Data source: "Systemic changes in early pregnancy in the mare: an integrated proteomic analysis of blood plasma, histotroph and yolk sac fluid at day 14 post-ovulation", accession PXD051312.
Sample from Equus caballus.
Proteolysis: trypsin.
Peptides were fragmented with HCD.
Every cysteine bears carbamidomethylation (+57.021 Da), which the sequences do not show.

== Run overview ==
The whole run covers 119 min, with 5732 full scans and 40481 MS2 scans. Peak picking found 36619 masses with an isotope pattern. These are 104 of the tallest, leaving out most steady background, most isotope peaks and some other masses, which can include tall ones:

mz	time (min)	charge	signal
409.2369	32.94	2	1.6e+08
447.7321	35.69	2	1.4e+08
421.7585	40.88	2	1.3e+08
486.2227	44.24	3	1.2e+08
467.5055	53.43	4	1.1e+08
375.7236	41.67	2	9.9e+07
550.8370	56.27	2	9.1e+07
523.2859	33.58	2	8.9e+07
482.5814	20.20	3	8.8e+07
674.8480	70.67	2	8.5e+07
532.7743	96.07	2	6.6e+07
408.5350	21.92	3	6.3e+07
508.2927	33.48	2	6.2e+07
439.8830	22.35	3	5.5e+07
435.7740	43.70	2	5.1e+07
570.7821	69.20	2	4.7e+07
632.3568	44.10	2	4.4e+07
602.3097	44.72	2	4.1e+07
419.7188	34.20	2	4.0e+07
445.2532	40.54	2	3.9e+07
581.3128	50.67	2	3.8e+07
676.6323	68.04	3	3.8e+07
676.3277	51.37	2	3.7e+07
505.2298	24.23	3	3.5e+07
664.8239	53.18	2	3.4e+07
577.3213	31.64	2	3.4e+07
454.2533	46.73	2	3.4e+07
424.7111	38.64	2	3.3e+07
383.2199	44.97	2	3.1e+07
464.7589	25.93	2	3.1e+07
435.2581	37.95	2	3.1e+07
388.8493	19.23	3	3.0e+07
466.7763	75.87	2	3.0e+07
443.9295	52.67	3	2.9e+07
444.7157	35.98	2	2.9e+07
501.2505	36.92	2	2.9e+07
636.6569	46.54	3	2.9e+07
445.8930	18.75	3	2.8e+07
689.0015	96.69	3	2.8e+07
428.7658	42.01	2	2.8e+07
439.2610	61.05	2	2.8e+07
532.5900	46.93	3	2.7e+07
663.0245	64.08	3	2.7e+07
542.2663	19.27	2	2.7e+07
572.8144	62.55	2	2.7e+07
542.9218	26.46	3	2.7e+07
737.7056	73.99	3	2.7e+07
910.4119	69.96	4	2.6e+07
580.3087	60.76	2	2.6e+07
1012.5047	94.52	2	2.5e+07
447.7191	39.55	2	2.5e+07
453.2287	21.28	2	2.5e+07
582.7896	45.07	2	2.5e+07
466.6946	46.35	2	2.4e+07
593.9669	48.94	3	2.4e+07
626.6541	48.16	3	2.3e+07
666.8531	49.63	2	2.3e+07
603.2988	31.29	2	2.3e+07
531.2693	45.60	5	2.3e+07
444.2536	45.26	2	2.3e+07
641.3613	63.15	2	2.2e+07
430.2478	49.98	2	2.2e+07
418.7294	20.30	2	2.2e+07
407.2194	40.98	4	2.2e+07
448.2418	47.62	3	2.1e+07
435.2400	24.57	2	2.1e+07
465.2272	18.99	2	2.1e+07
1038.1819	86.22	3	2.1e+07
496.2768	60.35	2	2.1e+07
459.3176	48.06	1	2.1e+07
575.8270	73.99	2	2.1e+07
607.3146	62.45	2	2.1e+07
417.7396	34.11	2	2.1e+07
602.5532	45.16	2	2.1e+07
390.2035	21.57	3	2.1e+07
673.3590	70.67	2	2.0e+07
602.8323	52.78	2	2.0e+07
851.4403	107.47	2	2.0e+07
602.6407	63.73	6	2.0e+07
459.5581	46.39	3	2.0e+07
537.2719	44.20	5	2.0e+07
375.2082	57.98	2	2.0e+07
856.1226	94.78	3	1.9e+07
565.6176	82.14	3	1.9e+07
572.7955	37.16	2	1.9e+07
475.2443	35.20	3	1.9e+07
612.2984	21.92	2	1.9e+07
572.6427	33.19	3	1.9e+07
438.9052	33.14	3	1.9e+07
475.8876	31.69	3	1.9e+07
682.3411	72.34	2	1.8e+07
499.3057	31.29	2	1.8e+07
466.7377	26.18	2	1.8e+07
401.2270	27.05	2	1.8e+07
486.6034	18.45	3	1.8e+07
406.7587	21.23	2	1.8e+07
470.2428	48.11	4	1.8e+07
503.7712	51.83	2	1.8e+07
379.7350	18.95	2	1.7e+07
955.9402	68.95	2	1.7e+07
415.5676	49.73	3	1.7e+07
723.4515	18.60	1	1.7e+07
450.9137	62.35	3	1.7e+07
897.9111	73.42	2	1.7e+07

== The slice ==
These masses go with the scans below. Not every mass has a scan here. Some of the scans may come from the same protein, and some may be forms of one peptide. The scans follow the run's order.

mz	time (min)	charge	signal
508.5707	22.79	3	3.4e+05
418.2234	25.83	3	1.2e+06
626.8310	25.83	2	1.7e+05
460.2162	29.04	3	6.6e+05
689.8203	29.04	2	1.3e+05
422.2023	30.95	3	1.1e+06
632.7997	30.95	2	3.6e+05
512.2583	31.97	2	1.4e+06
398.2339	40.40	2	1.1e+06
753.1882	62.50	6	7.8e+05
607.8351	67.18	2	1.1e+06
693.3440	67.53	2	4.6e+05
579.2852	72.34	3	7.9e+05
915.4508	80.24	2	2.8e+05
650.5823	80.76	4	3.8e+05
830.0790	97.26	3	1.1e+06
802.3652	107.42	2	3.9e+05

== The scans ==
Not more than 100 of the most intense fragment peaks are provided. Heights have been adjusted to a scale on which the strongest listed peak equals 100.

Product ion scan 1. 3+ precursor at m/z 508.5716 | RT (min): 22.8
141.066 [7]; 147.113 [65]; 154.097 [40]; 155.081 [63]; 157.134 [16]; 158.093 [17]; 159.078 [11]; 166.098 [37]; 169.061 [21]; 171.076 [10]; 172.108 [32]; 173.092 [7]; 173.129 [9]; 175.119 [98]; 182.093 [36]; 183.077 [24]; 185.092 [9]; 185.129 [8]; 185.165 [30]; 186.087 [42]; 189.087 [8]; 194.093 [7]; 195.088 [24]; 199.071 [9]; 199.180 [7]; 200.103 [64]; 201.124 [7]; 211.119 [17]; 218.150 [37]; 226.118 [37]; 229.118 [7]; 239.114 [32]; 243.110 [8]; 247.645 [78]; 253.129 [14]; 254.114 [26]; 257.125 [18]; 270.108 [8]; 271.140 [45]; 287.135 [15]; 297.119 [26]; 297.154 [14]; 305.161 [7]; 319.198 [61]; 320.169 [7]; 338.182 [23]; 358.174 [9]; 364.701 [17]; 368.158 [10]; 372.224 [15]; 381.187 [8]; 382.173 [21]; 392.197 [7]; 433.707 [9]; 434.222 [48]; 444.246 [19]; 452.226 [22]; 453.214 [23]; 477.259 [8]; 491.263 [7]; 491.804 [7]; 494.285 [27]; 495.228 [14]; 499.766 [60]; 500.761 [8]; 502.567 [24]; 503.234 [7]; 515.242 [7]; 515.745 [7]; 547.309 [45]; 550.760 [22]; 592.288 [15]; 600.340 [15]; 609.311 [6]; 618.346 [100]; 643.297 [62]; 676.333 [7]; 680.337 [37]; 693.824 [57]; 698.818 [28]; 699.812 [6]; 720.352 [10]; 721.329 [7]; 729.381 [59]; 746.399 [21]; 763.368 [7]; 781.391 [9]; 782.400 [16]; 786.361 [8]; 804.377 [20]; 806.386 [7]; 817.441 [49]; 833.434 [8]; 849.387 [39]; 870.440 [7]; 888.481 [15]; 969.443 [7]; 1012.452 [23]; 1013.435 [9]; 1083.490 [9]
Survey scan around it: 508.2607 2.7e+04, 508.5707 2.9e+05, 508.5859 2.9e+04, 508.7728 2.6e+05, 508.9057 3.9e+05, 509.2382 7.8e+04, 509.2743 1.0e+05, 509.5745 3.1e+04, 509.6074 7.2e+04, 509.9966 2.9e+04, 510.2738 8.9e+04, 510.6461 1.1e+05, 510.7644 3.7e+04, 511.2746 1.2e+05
Candidate sequences:
#1 HTGQAYGAEDYRR: confident
From: NADH dehydrogenase [ubiquinone] iron-sulfur protein 6, mitochondrial (NDUFS6, F6XVS1)
Assigned peaks: y1 (175.119); y3 2+ (247.645); y11 2+ (643.297); y12 2+ (693.824); y7-NH3 (849.387); b2 (239.114); y3 (494.285); prec-H2O 3+ (502.567); y8-NH3 (1012.452); y9 2+ (550.760); GQA internal (257.125); a2 (211.119); y1-NH3 (158.093); y4-NH3 (592.288); TGQ internal (287.135); b5 (495.228); y5-H2O (720.352); y7 2+ (433.707); y9-NH3 (1083.490); TGQA internal (358.174); y3-NH3 (477.259); b8 (786.361); y8 2+ isotope (515.745); y4 2+ (305.161); y5-NH3 (721.329); y8 2+ (515.242); y4 (609.311)

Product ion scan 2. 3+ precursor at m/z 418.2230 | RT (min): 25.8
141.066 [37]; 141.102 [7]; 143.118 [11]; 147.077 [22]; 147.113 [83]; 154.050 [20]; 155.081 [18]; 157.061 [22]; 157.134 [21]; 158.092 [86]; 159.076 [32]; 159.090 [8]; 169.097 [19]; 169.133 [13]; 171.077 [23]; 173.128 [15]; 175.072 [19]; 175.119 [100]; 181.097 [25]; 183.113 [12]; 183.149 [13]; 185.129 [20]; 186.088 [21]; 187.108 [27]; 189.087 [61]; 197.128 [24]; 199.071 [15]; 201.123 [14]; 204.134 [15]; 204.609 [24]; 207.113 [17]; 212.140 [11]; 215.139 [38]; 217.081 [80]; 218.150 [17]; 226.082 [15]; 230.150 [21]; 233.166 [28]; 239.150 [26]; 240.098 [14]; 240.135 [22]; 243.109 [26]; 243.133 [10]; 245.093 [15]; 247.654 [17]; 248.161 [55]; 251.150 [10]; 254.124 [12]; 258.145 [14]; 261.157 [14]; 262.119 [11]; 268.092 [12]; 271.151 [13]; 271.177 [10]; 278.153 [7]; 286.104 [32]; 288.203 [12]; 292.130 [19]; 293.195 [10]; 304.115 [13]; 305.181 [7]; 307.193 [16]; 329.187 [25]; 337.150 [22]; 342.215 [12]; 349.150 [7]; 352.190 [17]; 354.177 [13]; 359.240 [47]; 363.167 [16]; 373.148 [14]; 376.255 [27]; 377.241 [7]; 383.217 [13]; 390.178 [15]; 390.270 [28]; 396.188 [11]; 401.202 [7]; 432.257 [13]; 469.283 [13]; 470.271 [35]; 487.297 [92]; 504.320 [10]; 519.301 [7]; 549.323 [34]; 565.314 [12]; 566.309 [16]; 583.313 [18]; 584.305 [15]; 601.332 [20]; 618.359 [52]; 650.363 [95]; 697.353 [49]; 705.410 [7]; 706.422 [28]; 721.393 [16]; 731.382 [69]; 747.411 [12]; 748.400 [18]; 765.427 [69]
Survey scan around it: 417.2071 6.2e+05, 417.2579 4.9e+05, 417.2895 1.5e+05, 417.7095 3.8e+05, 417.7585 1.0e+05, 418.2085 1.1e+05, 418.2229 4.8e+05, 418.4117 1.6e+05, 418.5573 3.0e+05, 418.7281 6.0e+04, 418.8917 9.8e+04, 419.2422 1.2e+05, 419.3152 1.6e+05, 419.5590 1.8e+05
Candidate sequences:
#1 ASSELFNQKTK: confident
From: Hydroxymethylglutaryl-CoA synthase (HMGCS1, A0A9L0R3B1)
Assigned peaks: y1 (147.113); y6 (765.427); y2 (248.161); y5 (618.359); b2-H2O (141.066); SSE-H2O internal (286.104); b2 (159.076); y3 (376.255); y2-H2O (230.150); y5-NH3 (601.332); y6-NH3 (748.400); FNQ internal (390.178); y6 2+ (383.217); SSE internal (304.115); y6-H2O (747.411)

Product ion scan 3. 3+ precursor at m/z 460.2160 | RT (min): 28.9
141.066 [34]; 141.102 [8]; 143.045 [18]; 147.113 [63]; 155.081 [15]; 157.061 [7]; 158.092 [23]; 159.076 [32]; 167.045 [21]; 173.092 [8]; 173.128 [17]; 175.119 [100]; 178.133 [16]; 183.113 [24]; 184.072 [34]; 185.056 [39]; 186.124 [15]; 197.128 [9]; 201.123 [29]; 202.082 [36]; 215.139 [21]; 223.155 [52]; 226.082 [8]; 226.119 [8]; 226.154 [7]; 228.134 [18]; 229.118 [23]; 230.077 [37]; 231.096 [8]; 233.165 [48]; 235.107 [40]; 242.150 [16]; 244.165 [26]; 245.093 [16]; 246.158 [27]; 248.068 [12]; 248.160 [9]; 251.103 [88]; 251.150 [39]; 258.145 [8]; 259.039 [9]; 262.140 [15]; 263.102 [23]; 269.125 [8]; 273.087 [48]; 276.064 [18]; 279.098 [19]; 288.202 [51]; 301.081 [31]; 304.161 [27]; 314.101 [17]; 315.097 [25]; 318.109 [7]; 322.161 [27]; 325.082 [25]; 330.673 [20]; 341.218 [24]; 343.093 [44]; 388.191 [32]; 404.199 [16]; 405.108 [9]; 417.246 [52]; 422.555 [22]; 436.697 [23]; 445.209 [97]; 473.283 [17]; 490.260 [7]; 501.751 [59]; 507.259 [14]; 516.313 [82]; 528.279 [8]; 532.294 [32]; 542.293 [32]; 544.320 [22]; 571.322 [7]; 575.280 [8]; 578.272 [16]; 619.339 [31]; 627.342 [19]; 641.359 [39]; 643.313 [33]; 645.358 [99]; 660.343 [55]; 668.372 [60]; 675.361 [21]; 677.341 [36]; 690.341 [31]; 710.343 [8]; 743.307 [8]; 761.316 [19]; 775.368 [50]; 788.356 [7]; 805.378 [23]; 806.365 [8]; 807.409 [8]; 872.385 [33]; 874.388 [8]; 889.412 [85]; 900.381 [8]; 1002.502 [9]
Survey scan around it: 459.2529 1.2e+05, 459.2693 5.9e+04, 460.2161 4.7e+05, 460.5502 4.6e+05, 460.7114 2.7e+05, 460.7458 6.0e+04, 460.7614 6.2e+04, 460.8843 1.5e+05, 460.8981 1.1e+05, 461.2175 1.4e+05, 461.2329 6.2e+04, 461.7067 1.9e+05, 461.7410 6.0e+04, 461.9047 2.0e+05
Candidate sequences:
#1 NDFLNDQNRDK: confident
From: Hydroxymethylglutaryl-CoA synthase (HMGCS1, A0A9L0R3B1)
Assigned peaks: y7 2+ (445.209); y7 (889.412); y1 (147.113); y8 2+ (501.751); y5 (660.343); y6 (775.368); b2 (230.077); a2 (202.082); y5-NH3 (643.313); y7-NH3 (872.385); y6 2+ (388.191); y5-NH3 2+ (322.161); y7-NH3 2+ (436.697); y5 2+ (330.673); y2 (262.140); y8 (1002.502); y9 2+ (575.280)

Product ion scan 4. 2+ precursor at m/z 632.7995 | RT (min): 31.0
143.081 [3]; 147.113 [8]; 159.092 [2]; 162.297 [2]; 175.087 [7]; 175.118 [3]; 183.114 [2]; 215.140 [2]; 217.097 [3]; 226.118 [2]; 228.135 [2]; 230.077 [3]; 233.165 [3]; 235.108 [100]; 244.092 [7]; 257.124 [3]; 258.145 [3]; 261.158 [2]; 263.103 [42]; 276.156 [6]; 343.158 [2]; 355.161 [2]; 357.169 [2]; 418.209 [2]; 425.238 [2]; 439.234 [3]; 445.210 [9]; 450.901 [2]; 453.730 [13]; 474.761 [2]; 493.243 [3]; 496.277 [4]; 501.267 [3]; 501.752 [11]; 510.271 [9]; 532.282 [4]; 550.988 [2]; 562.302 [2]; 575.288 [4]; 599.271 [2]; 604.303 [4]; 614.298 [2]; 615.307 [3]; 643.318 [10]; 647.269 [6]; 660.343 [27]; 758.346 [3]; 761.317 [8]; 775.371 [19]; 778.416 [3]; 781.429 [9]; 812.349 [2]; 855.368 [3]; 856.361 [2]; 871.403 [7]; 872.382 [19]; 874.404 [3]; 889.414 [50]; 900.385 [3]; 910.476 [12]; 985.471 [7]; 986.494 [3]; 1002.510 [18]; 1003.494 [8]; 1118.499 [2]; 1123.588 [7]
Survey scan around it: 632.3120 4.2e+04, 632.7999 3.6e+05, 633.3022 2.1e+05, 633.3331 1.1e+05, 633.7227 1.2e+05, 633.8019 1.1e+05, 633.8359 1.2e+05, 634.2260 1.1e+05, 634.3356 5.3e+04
Compared with scan 3, the neutral mass is about 114.04 Da lighter. The peaks in common include scan 3's y1, y5, y6, y7, y7 2+, y8 2+ and y9 2+.
Candidate sequences:
#1 DFLNDQNRDK: confident
From: Hydroxymethylglutaryl-CoA synthase (HMGCS1, A0A9L0R3B1)
Assigned peaks: a2 (235.108); y7 (889.414); b2 (263.103); y5 (660.343); y7-NH3 (872.382); y6 (775.371); y8 2+ (501.752); y5-NH3 (643.318); y7 2+ (445.210); y1 (147.113); y7-H2O (871.403); DQ internal (244.092); y8-NH3 (985.471); y9 2+ (575.288); y4 (532.282); y6-NH3 (758.346); FL-CO internal (233.165); ND internal (230.077); y8-NH3 2+ (493.243); LN internal (228.135); FL internal (261.158)

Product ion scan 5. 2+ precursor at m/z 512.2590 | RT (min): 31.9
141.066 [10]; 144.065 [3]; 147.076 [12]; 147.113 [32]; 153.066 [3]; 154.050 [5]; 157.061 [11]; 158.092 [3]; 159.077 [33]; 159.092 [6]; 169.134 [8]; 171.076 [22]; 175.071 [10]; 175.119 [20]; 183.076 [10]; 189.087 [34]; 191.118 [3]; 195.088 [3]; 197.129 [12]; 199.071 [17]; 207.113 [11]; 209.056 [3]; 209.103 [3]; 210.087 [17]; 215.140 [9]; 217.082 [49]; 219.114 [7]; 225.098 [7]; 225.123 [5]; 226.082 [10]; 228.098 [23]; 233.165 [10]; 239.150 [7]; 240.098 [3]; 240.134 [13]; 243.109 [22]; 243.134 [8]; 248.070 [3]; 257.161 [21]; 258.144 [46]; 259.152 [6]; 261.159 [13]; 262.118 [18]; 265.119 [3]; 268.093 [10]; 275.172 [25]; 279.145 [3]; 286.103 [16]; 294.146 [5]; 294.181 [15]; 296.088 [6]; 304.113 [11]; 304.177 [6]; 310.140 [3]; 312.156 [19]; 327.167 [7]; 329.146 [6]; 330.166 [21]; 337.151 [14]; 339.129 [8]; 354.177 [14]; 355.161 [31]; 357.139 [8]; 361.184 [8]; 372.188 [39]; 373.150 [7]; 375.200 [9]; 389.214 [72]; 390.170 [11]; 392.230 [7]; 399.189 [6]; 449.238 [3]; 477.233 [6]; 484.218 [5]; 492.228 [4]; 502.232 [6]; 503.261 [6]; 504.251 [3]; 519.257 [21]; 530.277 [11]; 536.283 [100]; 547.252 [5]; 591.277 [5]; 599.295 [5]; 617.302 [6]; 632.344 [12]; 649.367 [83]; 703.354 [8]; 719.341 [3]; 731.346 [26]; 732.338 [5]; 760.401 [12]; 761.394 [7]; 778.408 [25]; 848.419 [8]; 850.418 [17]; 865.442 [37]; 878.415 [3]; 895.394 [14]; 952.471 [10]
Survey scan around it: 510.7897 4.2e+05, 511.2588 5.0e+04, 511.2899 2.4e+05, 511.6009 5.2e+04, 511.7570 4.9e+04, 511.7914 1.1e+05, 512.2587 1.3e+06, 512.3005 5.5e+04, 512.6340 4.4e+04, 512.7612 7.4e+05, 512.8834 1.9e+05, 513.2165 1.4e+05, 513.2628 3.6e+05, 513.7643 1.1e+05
Against scan 2, the neutral mass is about 229.14 Da lighter. Shared peaks include that scan's b2 and y1. Moved by the same mass: that scan's y5 to 389.214 (y3 here), y6 to 536.283 (y4 here).
Candidate sequences:
#1 ASSELFNQK: confident
From: Hydroxymethylglutaryl-CoA synthase (HMGCS1, A0A9L0R3B1)
Assigned peaks: y4 (536.283); y5 (649.367); y3 (389.214); SE internal (217.082); y2-NH3 (258.144); y3-NH3 (372.188); y7 (865.442); SE-CO internal (189.087); b2 (159.077); y1 (147.113); y6 (778.408); y2 (275.172); b3-H2O (228.098); NQ internal (243.109); y2-H2O (257.161); y4-NH3 (519.257); SEL internal (330.166); SEL-H2O internal (312.156); FN internal (262.118); SE-H2O internal (199.071); SSE-H2O internal (286.103); LF internal (261.159); SS-CO internal (147.076); y5-NH3 (632.344); y6-H2O (760.401); SS-H2O internal (157.061); SSE internal (304.113); SS internal (175.071); LF-CO internal (233.165); b2-H2O (141.066); y8 (952.471); LFN internal (375.200); EL-CO internal (215.140); b4-H2O (357.139); y7-NH3 (848.419); EL internal (243.134); SELF internal (477.233); LFNQ internal (503.261); EL-H2O internal (225.123)

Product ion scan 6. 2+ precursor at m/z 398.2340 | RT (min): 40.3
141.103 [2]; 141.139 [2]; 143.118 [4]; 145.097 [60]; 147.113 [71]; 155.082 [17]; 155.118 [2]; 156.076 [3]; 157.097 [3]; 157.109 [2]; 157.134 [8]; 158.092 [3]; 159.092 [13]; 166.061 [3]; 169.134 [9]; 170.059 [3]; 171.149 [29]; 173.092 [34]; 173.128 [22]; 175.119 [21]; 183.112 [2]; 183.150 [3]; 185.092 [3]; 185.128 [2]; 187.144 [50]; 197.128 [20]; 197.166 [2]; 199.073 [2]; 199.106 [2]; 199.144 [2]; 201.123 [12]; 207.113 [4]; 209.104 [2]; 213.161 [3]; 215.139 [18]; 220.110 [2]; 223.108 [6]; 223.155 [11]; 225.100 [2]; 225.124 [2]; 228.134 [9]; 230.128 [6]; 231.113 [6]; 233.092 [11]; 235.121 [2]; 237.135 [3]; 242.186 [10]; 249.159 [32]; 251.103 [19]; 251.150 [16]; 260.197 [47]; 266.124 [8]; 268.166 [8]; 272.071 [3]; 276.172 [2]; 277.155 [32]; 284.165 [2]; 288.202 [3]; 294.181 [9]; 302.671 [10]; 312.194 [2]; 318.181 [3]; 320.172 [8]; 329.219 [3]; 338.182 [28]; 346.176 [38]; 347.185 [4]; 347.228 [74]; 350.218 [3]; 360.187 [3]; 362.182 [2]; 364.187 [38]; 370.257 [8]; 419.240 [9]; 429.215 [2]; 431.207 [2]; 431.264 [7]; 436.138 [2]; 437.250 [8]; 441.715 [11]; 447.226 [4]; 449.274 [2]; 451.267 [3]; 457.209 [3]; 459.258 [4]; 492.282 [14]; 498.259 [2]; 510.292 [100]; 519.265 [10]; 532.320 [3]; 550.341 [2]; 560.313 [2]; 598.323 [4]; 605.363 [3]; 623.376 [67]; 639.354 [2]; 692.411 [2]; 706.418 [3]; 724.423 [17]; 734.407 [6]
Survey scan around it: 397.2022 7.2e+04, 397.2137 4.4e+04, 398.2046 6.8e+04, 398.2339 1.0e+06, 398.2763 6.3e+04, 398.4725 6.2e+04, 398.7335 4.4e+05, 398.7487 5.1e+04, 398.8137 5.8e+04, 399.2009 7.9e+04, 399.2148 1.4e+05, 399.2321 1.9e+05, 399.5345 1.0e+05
Candidate sequences:
#1 ATLYSLK: confident
From: Hydroxymethylglutaryl-CoA synthase (HMGCS1, A0A9L0R3B1)
Assigned peaks: y4 (510.292); y3 (347.228); y1 (147.113); y5 (623.376); a2 (145.097); TL-CO internal (187.144); y2 (260.197); LYS internal (364.187); LYS-H2O internal (346.176); b2 (173.092); LY internal (277.155); LY-CO internal (249.159); SL-CO internal (173.128); TL-H2O internal (197.128); YS internal (251.103); TL internal (215.139); y6 (724.423); b2-H2O (155.082); y4-H2O (492.282); SL internal (201.123); YS-H2O internal (233.092); y2-H2O (242.186); b3-H2O (268.166); YS-CO internal (223.108); y6-H2O (706.418); y5-H2O (605.363); y3-H2O (329.219); y5 2+ (312.194); SL-H2O internal (183.112)

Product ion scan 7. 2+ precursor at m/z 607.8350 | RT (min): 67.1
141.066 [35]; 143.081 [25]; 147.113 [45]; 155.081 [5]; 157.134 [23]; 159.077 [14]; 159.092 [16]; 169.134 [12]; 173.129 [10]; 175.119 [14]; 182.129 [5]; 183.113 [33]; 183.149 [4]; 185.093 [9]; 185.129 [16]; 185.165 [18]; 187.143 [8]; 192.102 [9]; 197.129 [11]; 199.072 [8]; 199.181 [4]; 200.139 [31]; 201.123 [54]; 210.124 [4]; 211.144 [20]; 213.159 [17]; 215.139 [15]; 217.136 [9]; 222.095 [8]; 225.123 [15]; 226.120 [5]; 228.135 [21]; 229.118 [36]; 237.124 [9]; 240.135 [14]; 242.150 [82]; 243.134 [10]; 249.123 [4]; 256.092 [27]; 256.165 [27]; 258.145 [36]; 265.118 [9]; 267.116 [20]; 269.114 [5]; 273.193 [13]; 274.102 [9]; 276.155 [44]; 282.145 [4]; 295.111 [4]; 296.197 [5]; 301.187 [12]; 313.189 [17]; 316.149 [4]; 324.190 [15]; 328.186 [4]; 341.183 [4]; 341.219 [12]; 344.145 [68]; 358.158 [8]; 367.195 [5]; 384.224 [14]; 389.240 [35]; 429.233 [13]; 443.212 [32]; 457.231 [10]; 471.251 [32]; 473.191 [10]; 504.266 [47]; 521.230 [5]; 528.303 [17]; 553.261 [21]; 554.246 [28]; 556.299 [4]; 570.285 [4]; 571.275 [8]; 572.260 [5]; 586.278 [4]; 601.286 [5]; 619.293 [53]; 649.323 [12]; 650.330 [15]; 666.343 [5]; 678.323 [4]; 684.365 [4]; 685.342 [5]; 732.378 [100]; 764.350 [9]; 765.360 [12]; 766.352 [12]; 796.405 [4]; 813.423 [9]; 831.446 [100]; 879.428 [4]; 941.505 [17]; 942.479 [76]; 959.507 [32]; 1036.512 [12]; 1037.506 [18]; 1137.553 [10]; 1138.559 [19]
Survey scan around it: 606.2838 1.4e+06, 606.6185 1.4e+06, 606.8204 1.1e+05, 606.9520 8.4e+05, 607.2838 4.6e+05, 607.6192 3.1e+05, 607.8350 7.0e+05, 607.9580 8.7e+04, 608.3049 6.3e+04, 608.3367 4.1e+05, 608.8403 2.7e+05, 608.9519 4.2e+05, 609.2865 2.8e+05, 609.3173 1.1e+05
Candidate sequences:
#1 AAIQVLDDIEK: confident
From: Methylmalonyl-CoA mutase, mitochondrial (K9KFE7)
Assigned peaks: y6 (732.378); y7 (831.446); y8-NH3 (942.479); LDD internal (344.145); y5 (619.293); y4 (504.266); y1 (147.113); y2 (276.155); y2-H2O (258.145); y3 (389.240); VLDD internal (443.212); y8 (959.507); y8-H2O 2+ (471.251); b3 (256.165); b2 (143.081); AIQ internal (313.189); b4 (384.224); IQV internal (341.219); DDIE internal (473.191); LDDI internal (457.231); DIE internal (358.158); b4-NH3 (367.195); y5-H2O (601.286); VLD internal (328.186)

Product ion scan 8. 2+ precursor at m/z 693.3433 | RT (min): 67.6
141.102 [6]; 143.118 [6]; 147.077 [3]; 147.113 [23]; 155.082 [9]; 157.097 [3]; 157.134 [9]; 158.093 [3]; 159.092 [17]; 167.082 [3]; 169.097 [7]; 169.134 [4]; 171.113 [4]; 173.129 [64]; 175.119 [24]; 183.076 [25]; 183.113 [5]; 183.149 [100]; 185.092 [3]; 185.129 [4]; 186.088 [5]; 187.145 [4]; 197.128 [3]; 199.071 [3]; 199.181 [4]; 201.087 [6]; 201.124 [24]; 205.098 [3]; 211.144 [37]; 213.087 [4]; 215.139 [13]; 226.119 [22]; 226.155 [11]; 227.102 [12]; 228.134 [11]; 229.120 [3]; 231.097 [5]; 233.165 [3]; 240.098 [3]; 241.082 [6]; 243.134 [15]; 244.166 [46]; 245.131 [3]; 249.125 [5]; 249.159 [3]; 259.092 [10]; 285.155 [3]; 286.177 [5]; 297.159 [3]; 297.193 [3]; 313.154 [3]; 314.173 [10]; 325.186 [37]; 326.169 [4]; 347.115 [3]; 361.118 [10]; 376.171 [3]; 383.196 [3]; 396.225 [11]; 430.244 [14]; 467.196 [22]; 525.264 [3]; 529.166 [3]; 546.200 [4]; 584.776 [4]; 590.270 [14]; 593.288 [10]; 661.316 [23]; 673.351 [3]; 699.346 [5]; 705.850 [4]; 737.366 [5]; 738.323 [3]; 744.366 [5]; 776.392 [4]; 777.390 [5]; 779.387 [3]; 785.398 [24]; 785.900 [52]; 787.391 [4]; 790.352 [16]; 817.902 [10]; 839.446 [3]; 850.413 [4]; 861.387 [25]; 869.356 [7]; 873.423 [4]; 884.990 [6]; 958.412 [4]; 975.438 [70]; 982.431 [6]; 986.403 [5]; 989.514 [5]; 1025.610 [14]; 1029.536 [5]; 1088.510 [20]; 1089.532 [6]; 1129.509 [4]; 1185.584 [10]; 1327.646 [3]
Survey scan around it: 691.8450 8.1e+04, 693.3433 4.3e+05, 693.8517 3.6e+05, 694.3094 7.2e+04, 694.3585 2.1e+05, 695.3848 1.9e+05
Candidate sequences:
#1 SLPLNAEACWPK: probable
From: Hydroxymethylglutaryl-CoA synthase (HMGCS1, A0A9L0R3B1)
Assigned peaks: y8 (975.438); a2 (173.129); y2 (244.166); PLN internal (325.186); y7 (861.387); b2 (201.124); y1 (147.113); y5 (661.316); y9 (1088.510); imm(W) (159.092); y6 (790.352); y3 (430.244); y4 (590.270); y2-H2O (226.155); PLNA internal (396.225); EAC internal (361.118); y10 (1185.584); y10 2+ (593.288); b2-H2O (183.113); y8-NH3 (958.412); y10-NH3 2+ (584.776); PLNAE internal (525.264); b8-NH3 (779.387)

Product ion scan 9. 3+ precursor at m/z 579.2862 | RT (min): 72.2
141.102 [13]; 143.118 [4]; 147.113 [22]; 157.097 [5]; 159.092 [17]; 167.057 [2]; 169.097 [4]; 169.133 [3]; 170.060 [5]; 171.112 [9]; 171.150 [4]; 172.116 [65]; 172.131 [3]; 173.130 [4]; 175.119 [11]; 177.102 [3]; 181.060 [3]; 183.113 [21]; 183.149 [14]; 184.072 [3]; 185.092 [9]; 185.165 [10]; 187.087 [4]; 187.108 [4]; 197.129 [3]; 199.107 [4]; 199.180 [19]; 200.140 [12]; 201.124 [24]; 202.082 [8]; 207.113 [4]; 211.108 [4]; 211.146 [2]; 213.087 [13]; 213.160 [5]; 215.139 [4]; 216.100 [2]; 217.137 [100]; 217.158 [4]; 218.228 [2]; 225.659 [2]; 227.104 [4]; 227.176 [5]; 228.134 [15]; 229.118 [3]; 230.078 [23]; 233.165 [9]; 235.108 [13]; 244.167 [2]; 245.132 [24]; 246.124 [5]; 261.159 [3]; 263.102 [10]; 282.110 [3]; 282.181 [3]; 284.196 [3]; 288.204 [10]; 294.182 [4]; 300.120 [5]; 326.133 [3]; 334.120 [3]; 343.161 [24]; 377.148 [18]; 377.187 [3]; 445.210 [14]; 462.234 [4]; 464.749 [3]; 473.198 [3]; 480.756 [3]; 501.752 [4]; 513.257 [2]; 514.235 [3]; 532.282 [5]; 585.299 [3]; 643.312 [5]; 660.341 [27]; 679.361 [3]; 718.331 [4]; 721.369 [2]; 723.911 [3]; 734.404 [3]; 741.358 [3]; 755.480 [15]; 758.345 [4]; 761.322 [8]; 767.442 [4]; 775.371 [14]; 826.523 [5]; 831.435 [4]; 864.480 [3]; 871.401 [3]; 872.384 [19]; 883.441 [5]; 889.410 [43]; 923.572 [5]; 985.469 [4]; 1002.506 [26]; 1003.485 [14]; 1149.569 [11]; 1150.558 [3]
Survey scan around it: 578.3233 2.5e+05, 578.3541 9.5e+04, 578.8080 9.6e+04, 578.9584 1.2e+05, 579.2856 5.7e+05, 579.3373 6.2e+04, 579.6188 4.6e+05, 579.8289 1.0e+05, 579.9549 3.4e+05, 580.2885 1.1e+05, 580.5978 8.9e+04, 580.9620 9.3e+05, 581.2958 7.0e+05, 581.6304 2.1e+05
Against scan 3, the neutral mass is about 357.21 Da heavier. Shared peaks include scan 3's y1, y5, y6, y7, y7 2+, y8 and y8 2+.
Candidate sequences:
#1 MLLNDFLNDQNRDK: confident
From: Hydroxymethylglutaryl-CoA synthase (HMGCS1, A0A9L0R3B1)
Assigned peaks: a2 (217.137); y7 (889.410); y5 (660.341); y8 (1002.506); b2 (245.132); LND internal (343.161); y1 (147.113); y7-NH3 (872.384); NDF internal (377.148); y7 2+ (445.210); y6 (775.371); y9 (1149.569); y4 (532.282); y5-NH3 (643.312); y6-NH3 (758.345); y8 2+ (501.752); y8-NH3 (985.469); y7-H2O (871.401); DQNR internal (514.235)

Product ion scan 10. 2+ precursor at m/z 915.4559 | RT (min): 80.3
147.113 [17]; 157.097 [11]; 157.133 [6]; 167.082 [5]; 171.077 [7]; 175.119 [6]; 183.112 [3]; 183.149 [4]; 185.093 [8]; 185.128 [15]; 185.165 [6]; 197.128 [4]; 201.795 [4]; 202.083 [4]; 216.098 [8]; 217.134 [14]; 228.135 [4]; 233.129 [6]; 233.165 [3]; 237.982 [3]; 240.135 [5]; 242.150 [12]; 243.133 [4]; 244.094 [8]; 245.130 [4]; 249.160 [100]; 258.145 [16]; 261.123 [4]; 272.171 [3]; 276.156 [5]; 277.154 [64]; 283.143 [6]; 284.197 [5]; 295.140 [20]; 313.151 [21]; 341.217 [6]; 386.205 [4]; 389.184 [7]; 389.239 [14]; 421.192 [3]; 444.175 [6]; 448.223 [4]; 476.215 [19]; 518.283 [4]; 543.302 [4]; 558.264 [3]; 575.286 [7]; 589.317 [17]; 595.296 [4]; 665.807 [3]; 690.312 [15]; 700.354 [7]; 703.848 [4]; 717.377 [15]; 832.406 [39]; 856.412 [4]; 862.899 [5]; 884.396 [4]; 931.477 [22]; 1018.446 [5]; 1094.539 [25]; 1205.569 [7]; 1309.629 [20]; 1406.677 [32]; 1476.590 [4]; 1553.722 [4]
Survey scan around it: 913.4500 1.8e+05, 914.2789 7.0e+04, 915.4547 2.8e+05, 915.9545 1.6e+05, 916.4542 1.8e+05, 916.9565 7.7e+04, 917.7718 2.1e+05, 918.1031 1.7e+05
Candidate sequences:
#1 IYFPSQYVDQAELEK: confident
From: Hydroxymethylglutaryl-CoA synthase (HMGCS1, A0A9L0R3B1)
Assigned peaks: a2 (249.160); b2 (277.154); y7 (832.406); y12 (1406.677); y9 (1094.539); y8 (931.477); PSQ internal (313.151); PSQ-H2O internal (295.140); y11 (1309.629); PSQY internal (476.215); y5 (589.317); y1 (147.113); y2-H2O (258.145); y6 (717.377); PSQYVD internal (690.312); FP-CO internal (217.134); y3 (389.239); PS-CO internal (157.097); PS internal (185.093); DQ internal (244.094); SQ internal (216.098); y10-NH3 (1205.569); PSQYV internal (575.286); y6-NH3 (700.354); DQAE internal (444.175); y2 (276.156); PS-H2O internal (167.082); y4 (518.283); y12 2+ (703.848); EL internal (243.133); FP internal (245.130)

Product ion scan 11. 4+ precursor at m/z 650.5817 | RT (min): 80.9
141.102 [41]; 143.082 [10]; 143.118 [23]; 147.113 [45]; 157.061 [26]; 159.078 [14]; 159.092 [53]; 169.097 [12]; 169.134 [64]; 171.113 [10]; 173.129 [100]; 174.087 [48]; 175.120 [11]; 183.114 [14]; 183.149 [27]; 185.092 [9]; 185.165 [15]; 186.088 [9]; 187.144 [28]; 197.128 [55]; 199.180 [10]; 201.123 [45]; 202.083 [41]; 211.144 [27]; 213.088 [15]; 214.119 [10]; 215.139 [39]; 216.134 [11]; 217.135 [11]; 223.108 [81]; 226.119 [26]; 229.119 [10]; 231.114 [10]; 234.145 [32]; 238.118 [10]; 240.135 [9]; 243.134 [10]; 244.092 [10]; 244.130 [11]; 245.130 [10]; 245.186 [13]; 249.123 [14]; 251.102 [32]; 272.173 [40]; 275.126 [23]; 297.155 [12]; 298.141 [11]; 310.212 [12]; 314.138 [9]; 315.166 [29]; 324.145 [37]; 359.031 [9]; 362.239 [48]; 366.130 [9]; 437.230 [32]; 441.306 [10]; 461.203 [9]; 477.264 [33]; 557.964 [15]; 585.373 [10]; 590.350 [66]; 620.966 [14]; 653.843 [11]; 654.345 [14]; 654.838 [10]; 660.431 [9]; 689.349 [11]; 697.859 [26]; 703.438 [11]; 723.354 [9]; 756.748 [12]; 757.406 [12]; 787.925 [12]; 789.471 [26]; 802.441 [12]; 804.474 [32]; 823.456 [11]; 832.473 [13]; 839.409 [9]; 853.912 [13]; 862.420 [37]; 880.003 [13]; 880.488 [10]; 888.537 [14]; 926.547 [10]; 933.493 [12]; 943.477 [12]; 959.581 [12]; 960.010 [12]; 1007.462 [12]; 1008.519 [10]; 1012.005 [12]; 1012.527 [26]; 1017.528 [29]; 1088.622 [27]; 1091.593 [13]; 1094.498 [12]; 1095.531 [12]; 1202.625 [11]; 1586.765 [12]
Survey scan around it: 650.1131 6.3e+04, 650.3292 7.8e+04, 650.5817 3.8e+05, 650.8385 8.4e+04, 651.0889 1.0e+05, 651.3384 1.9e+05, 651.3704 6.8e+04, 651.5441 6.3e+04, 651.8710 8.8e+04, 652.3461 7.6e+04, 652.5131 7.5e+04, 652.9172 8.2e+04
Candidate sequences:
#1 NSLSYDCIGRLEVGTETIIDKSK as its M+1 isotope: confident
From: Hydroxymethylglutaryl-CoA synthase (HMGCS1, A0A9L0R3B1)
Assigned peaks: y5 (590.350); y3 (362.239); a2 (174.087); y1 (147.113); b2 (202.083); y4 (477.264); y2 (234.145); y7 (804.474); y18 2+ (1017.528); b3 (315.166); y16 2+ (880.003); y10 (1091.593); b3-H2O (297.155); y17 2+ (960.010); y15 2+ (823.456); y6 (703.438); b3-NH3 (298.141); y2-H2O (216.134); y18-H2O 2+ (1008.519); SYD internal (366.130)

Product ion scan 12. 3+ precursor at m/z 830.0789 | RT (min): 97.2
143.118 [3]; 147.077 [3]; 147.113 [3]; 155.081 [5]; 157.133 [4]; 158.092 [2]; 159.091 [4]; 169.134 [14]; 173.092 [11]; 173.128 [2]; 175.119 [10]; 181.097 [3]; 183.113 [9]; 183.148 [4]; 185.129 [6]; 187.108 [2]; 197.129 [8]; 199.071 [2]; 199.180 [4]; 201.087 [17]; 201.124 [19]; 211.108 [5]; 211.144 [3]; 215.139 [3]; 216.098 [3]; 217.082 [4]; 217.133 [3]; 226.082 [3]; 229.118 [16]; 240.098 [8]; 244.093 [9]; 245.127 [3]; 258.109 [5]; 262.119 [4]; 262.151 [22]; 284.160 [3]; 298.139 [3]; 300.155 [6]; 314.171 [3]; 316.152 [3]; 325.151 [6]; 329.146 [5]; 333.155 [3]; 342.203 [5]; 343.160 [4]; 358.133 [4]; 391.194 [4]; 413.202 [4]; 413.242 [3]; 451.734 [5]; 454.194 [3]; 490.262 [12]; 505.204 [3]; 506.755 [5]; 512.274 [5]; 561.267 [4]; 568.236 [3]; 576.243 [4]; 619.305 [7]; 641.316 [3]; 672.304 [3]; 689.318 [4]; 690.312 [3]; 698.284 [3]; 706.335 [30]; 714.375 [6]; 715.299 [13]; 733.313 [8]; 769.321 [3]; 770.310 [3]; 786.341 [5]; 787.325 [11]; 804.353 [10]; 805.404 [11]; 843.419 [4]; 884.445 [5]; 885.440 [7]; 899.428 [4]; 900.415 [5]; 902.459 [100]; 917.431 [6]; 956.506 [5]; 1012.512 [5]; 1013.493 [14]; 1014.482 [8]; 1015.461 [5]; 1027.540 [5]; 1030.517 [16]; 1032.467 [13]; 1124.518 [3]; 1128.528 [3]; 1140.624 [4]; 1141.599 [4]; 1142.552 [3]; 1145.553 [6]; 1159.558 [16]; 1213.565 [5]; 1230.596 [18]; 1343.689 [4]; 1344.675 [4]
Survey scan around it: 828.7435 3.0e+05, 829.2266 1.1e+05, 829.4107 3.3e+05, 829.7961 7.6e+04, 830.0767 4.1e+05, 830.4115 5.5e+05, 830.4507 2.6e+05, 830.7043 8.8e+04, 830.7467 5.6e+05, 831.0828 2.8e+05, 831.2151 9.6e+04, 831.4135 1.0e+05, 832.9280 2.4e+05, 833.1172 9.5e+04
Candidate sequences:
#1 EVNENFAIDLIAEQPVSEVESR: confident
From: NADH dehydrogenase [ubiquinone] iron-sulfur protein 6, mitochondrial (NDUFS6, F6XVS1)
Assigned peaks: y8 (902.459); y6 (706.335); y2 (262.151); a2 (201.124); y11 (1230.596); AE internal (201.087); y9 (1030.517); y10 (1159.558); b2 (229.118); PV-CO internal (169.134); y9-NH3 (1013.493); b9 (1032.467); b6-H2O (715.299); y4 (490.262); y7 (805.404); b7-NH3 (787.325); AE-CO internal (173.092); b7 (804.353); y1 (175.119); NE internal (244.093); b6 (733.313); EQ-H2O internal (240.098); PV internal (197.129); y8-NH3 (885.440); y5 (619.305); b3-H2O (325.151); b10 (1145.553); AID internal (300.155); AI internal (185.129); b8 (917.431); b7-H2O (786.341); IDL internal (342.203); y8-H2O (884.445); y9-H2O 2+ (506.755); b8-NH3 (900.415); AEQ internal (329.146); y9-H2O (1012.512); b2-H2O (211.108); EQ internal (258.109); y11-NH3 (1213.565); y8 2+ (451.734); PVSEV internal (512.274); NEN internal (358.133); NF internal (262.119); y12 (1343.689); PVSE internal (413.202); b8-H2O (899.428); y3 (391.194); AI-CO internal (157.133); SE internal (217.082); b3 (343.160); b10-NH3 (1128.528); y2-NH3 (245.127); AIDL internal (413.242); NE-H2O internal (226.082); NENF internal (505.204); b5-H2O (568.236); NFA internal (333.155); VSE internal (316.152); b4-H2O (454.194); NE-CO internal (216.098); PVS internal (284.160); IAE internal (314.171); VSE-H2O internal (298.139); PVSEVE internal (641.316); SE-H2O internal (199.071); y1-NH3 (158.092); VS internal (187.108)

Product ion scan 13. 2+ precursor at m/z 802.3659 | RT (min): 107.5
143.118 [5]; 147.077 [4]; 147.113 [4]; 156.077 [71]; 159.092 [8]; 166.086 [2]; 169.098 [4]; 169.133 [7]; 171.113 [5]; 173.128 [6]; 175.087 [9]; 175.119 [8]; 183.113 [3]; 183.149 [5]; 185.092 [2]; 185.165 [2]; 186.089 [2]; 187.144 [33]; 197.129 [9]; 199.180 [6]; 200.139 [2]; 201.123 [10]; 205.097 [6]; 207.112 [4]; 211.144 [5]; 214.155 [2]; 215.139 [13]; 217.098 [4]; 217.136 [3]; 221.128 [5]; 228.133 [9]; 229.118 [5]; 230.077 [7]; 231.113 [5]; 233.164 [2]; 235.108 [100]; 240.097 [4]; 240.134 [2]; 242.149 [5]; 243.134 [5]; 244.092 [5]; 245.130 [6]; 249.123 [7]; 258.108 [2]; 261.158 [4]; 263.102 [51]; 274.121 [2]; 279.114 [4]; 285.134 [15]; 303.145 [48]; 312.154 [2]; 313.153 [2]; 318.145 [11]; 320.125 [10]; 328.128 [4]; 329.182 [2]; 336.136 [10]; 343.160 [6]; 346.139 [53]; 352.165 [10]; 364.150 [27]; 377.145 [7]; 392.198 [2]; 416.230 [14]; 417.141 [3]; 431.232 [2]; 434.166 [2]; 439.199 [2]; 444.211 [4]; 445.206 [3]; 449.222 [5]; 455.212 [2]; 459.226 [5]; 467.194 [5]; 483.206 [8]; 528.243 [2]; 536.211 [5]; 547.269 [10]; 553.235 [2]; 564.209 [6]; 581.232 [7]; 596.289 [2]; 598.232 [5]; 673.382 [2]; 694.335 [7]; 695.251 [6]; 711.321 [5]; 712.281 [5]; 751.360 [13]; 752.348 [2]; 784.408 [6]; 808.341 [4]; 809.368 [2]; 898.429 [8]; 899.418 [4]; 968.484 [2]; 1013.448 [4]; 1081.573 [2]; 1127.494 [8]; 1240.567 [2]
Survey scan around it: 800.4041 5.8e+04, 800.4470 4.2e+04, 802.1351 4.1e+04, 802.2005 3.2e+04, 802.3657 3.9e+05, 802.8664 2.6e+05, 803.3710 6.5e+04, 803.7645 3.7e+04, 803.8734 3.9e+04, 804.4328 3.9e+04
Candidate sequences:
#1 DFTLNDFGFMIFH: confident
From: Hydroxymethylglutaryl-CoA synthase (HMGCS1, A0A9L0R3B1)
Assigned peaks: a2 (235.108); y1 (156.077); b3-H2O (346.139); b2 (263.102); y2 (303.145); TL-CO internal (187.144); b3 (364.150); y2-H2O (285.134); y3 (416.230); TL internal (215.139); y6 (751.360); GFM internal (336.136); y4 (547.269); DFG internal (320.125); FGF internal (352.165); LN internal (228.133); TL-H2O internal (197.129); y7 (898.429); FGFM internal (483.206); y9 (1127.494); ND internal (230.077); FT internal (249.123); NDF internal (377.145); y5 (694.335); LND internal (343.160); MI internal (245.130); FG internal (205.097); GFMI internal (449.222); b4-H2O (459.226); FT-H2O internal (231.113); DFGF internal (467.194); FT-CO internal (221.128); FM internal (279.114); TLND internal (444.211); y8 (1013.448); IF internal (261.158); MI-CO internal (217.136); TLN internal (329.182); NDFG internal (434.166); FMI internal (392.198); IF-CO internal (233.164); LN-CO internal (200.139)

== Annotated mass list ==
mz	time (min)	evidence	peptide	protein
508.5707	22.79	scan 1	HTGQAYGAEDYRR	NDUFS6
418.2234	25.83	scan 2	ASSELFNQKTK	HMGCS1
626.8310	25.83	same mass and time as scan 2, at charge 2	ASSELFNQKTK	HMGCS1
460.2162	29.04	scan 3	NDFLNDQNRDK	HMGCS1
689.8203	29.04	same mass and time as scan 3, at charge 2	NDFLNDQNRDK	HMGCS1
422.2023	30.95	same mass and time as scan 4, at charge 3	DFLNDQNRDK	HMGCS1
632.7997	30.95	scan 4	DFLNDQNRDK	HMGCS1
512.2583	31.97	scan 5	ASSELFNQK	HMGCS1
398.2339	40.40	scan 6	ATLYSLK	HMGCS1
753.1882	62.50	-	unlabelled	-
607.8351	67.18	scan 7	AAIQVLDDIEK	Methylmalonyl-CoA mutase, mitochondrial (K9KFE7)
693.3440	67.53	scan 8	SLPLNAEACWPK	HMGCS1
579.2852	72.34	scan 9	MLLNDFLNDQNRDK	HMGCS1
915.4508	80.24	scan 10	IYFPSQYVDQAELEK	HMGCS1
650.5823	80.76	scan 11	NSLSYDCIGRLEVGTETIIDKSK as its M+1 isotope	HMGCS1
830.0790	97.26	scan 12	EVNENFAIDLIAEQPVSEVESR	NDUFS6
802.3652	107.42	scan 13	DFTLNDFGFMIFH	HMGCS1

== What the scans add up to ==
- Scans 1 and 12: 2 peptides of NADH dehydrogenase [ubiquinone] iron-sulfur protein 6, mitochondrial (NDUFS6, F6XVS1). These scans cover residues 174-186 and 195-216 of its 257 residues.
- Scans 2, 3, 4, 5, 6, 8, 9, 10, 11 and 13: 10 peptides of Hydroxymethylglutaryl-CoA synthase (HMGCS1, A0A9L0R3B1). These scans cover residues 50-61, 70-84, 126-148, 298-310, 324-337, 368-378 and 427-433 of its 566 residues.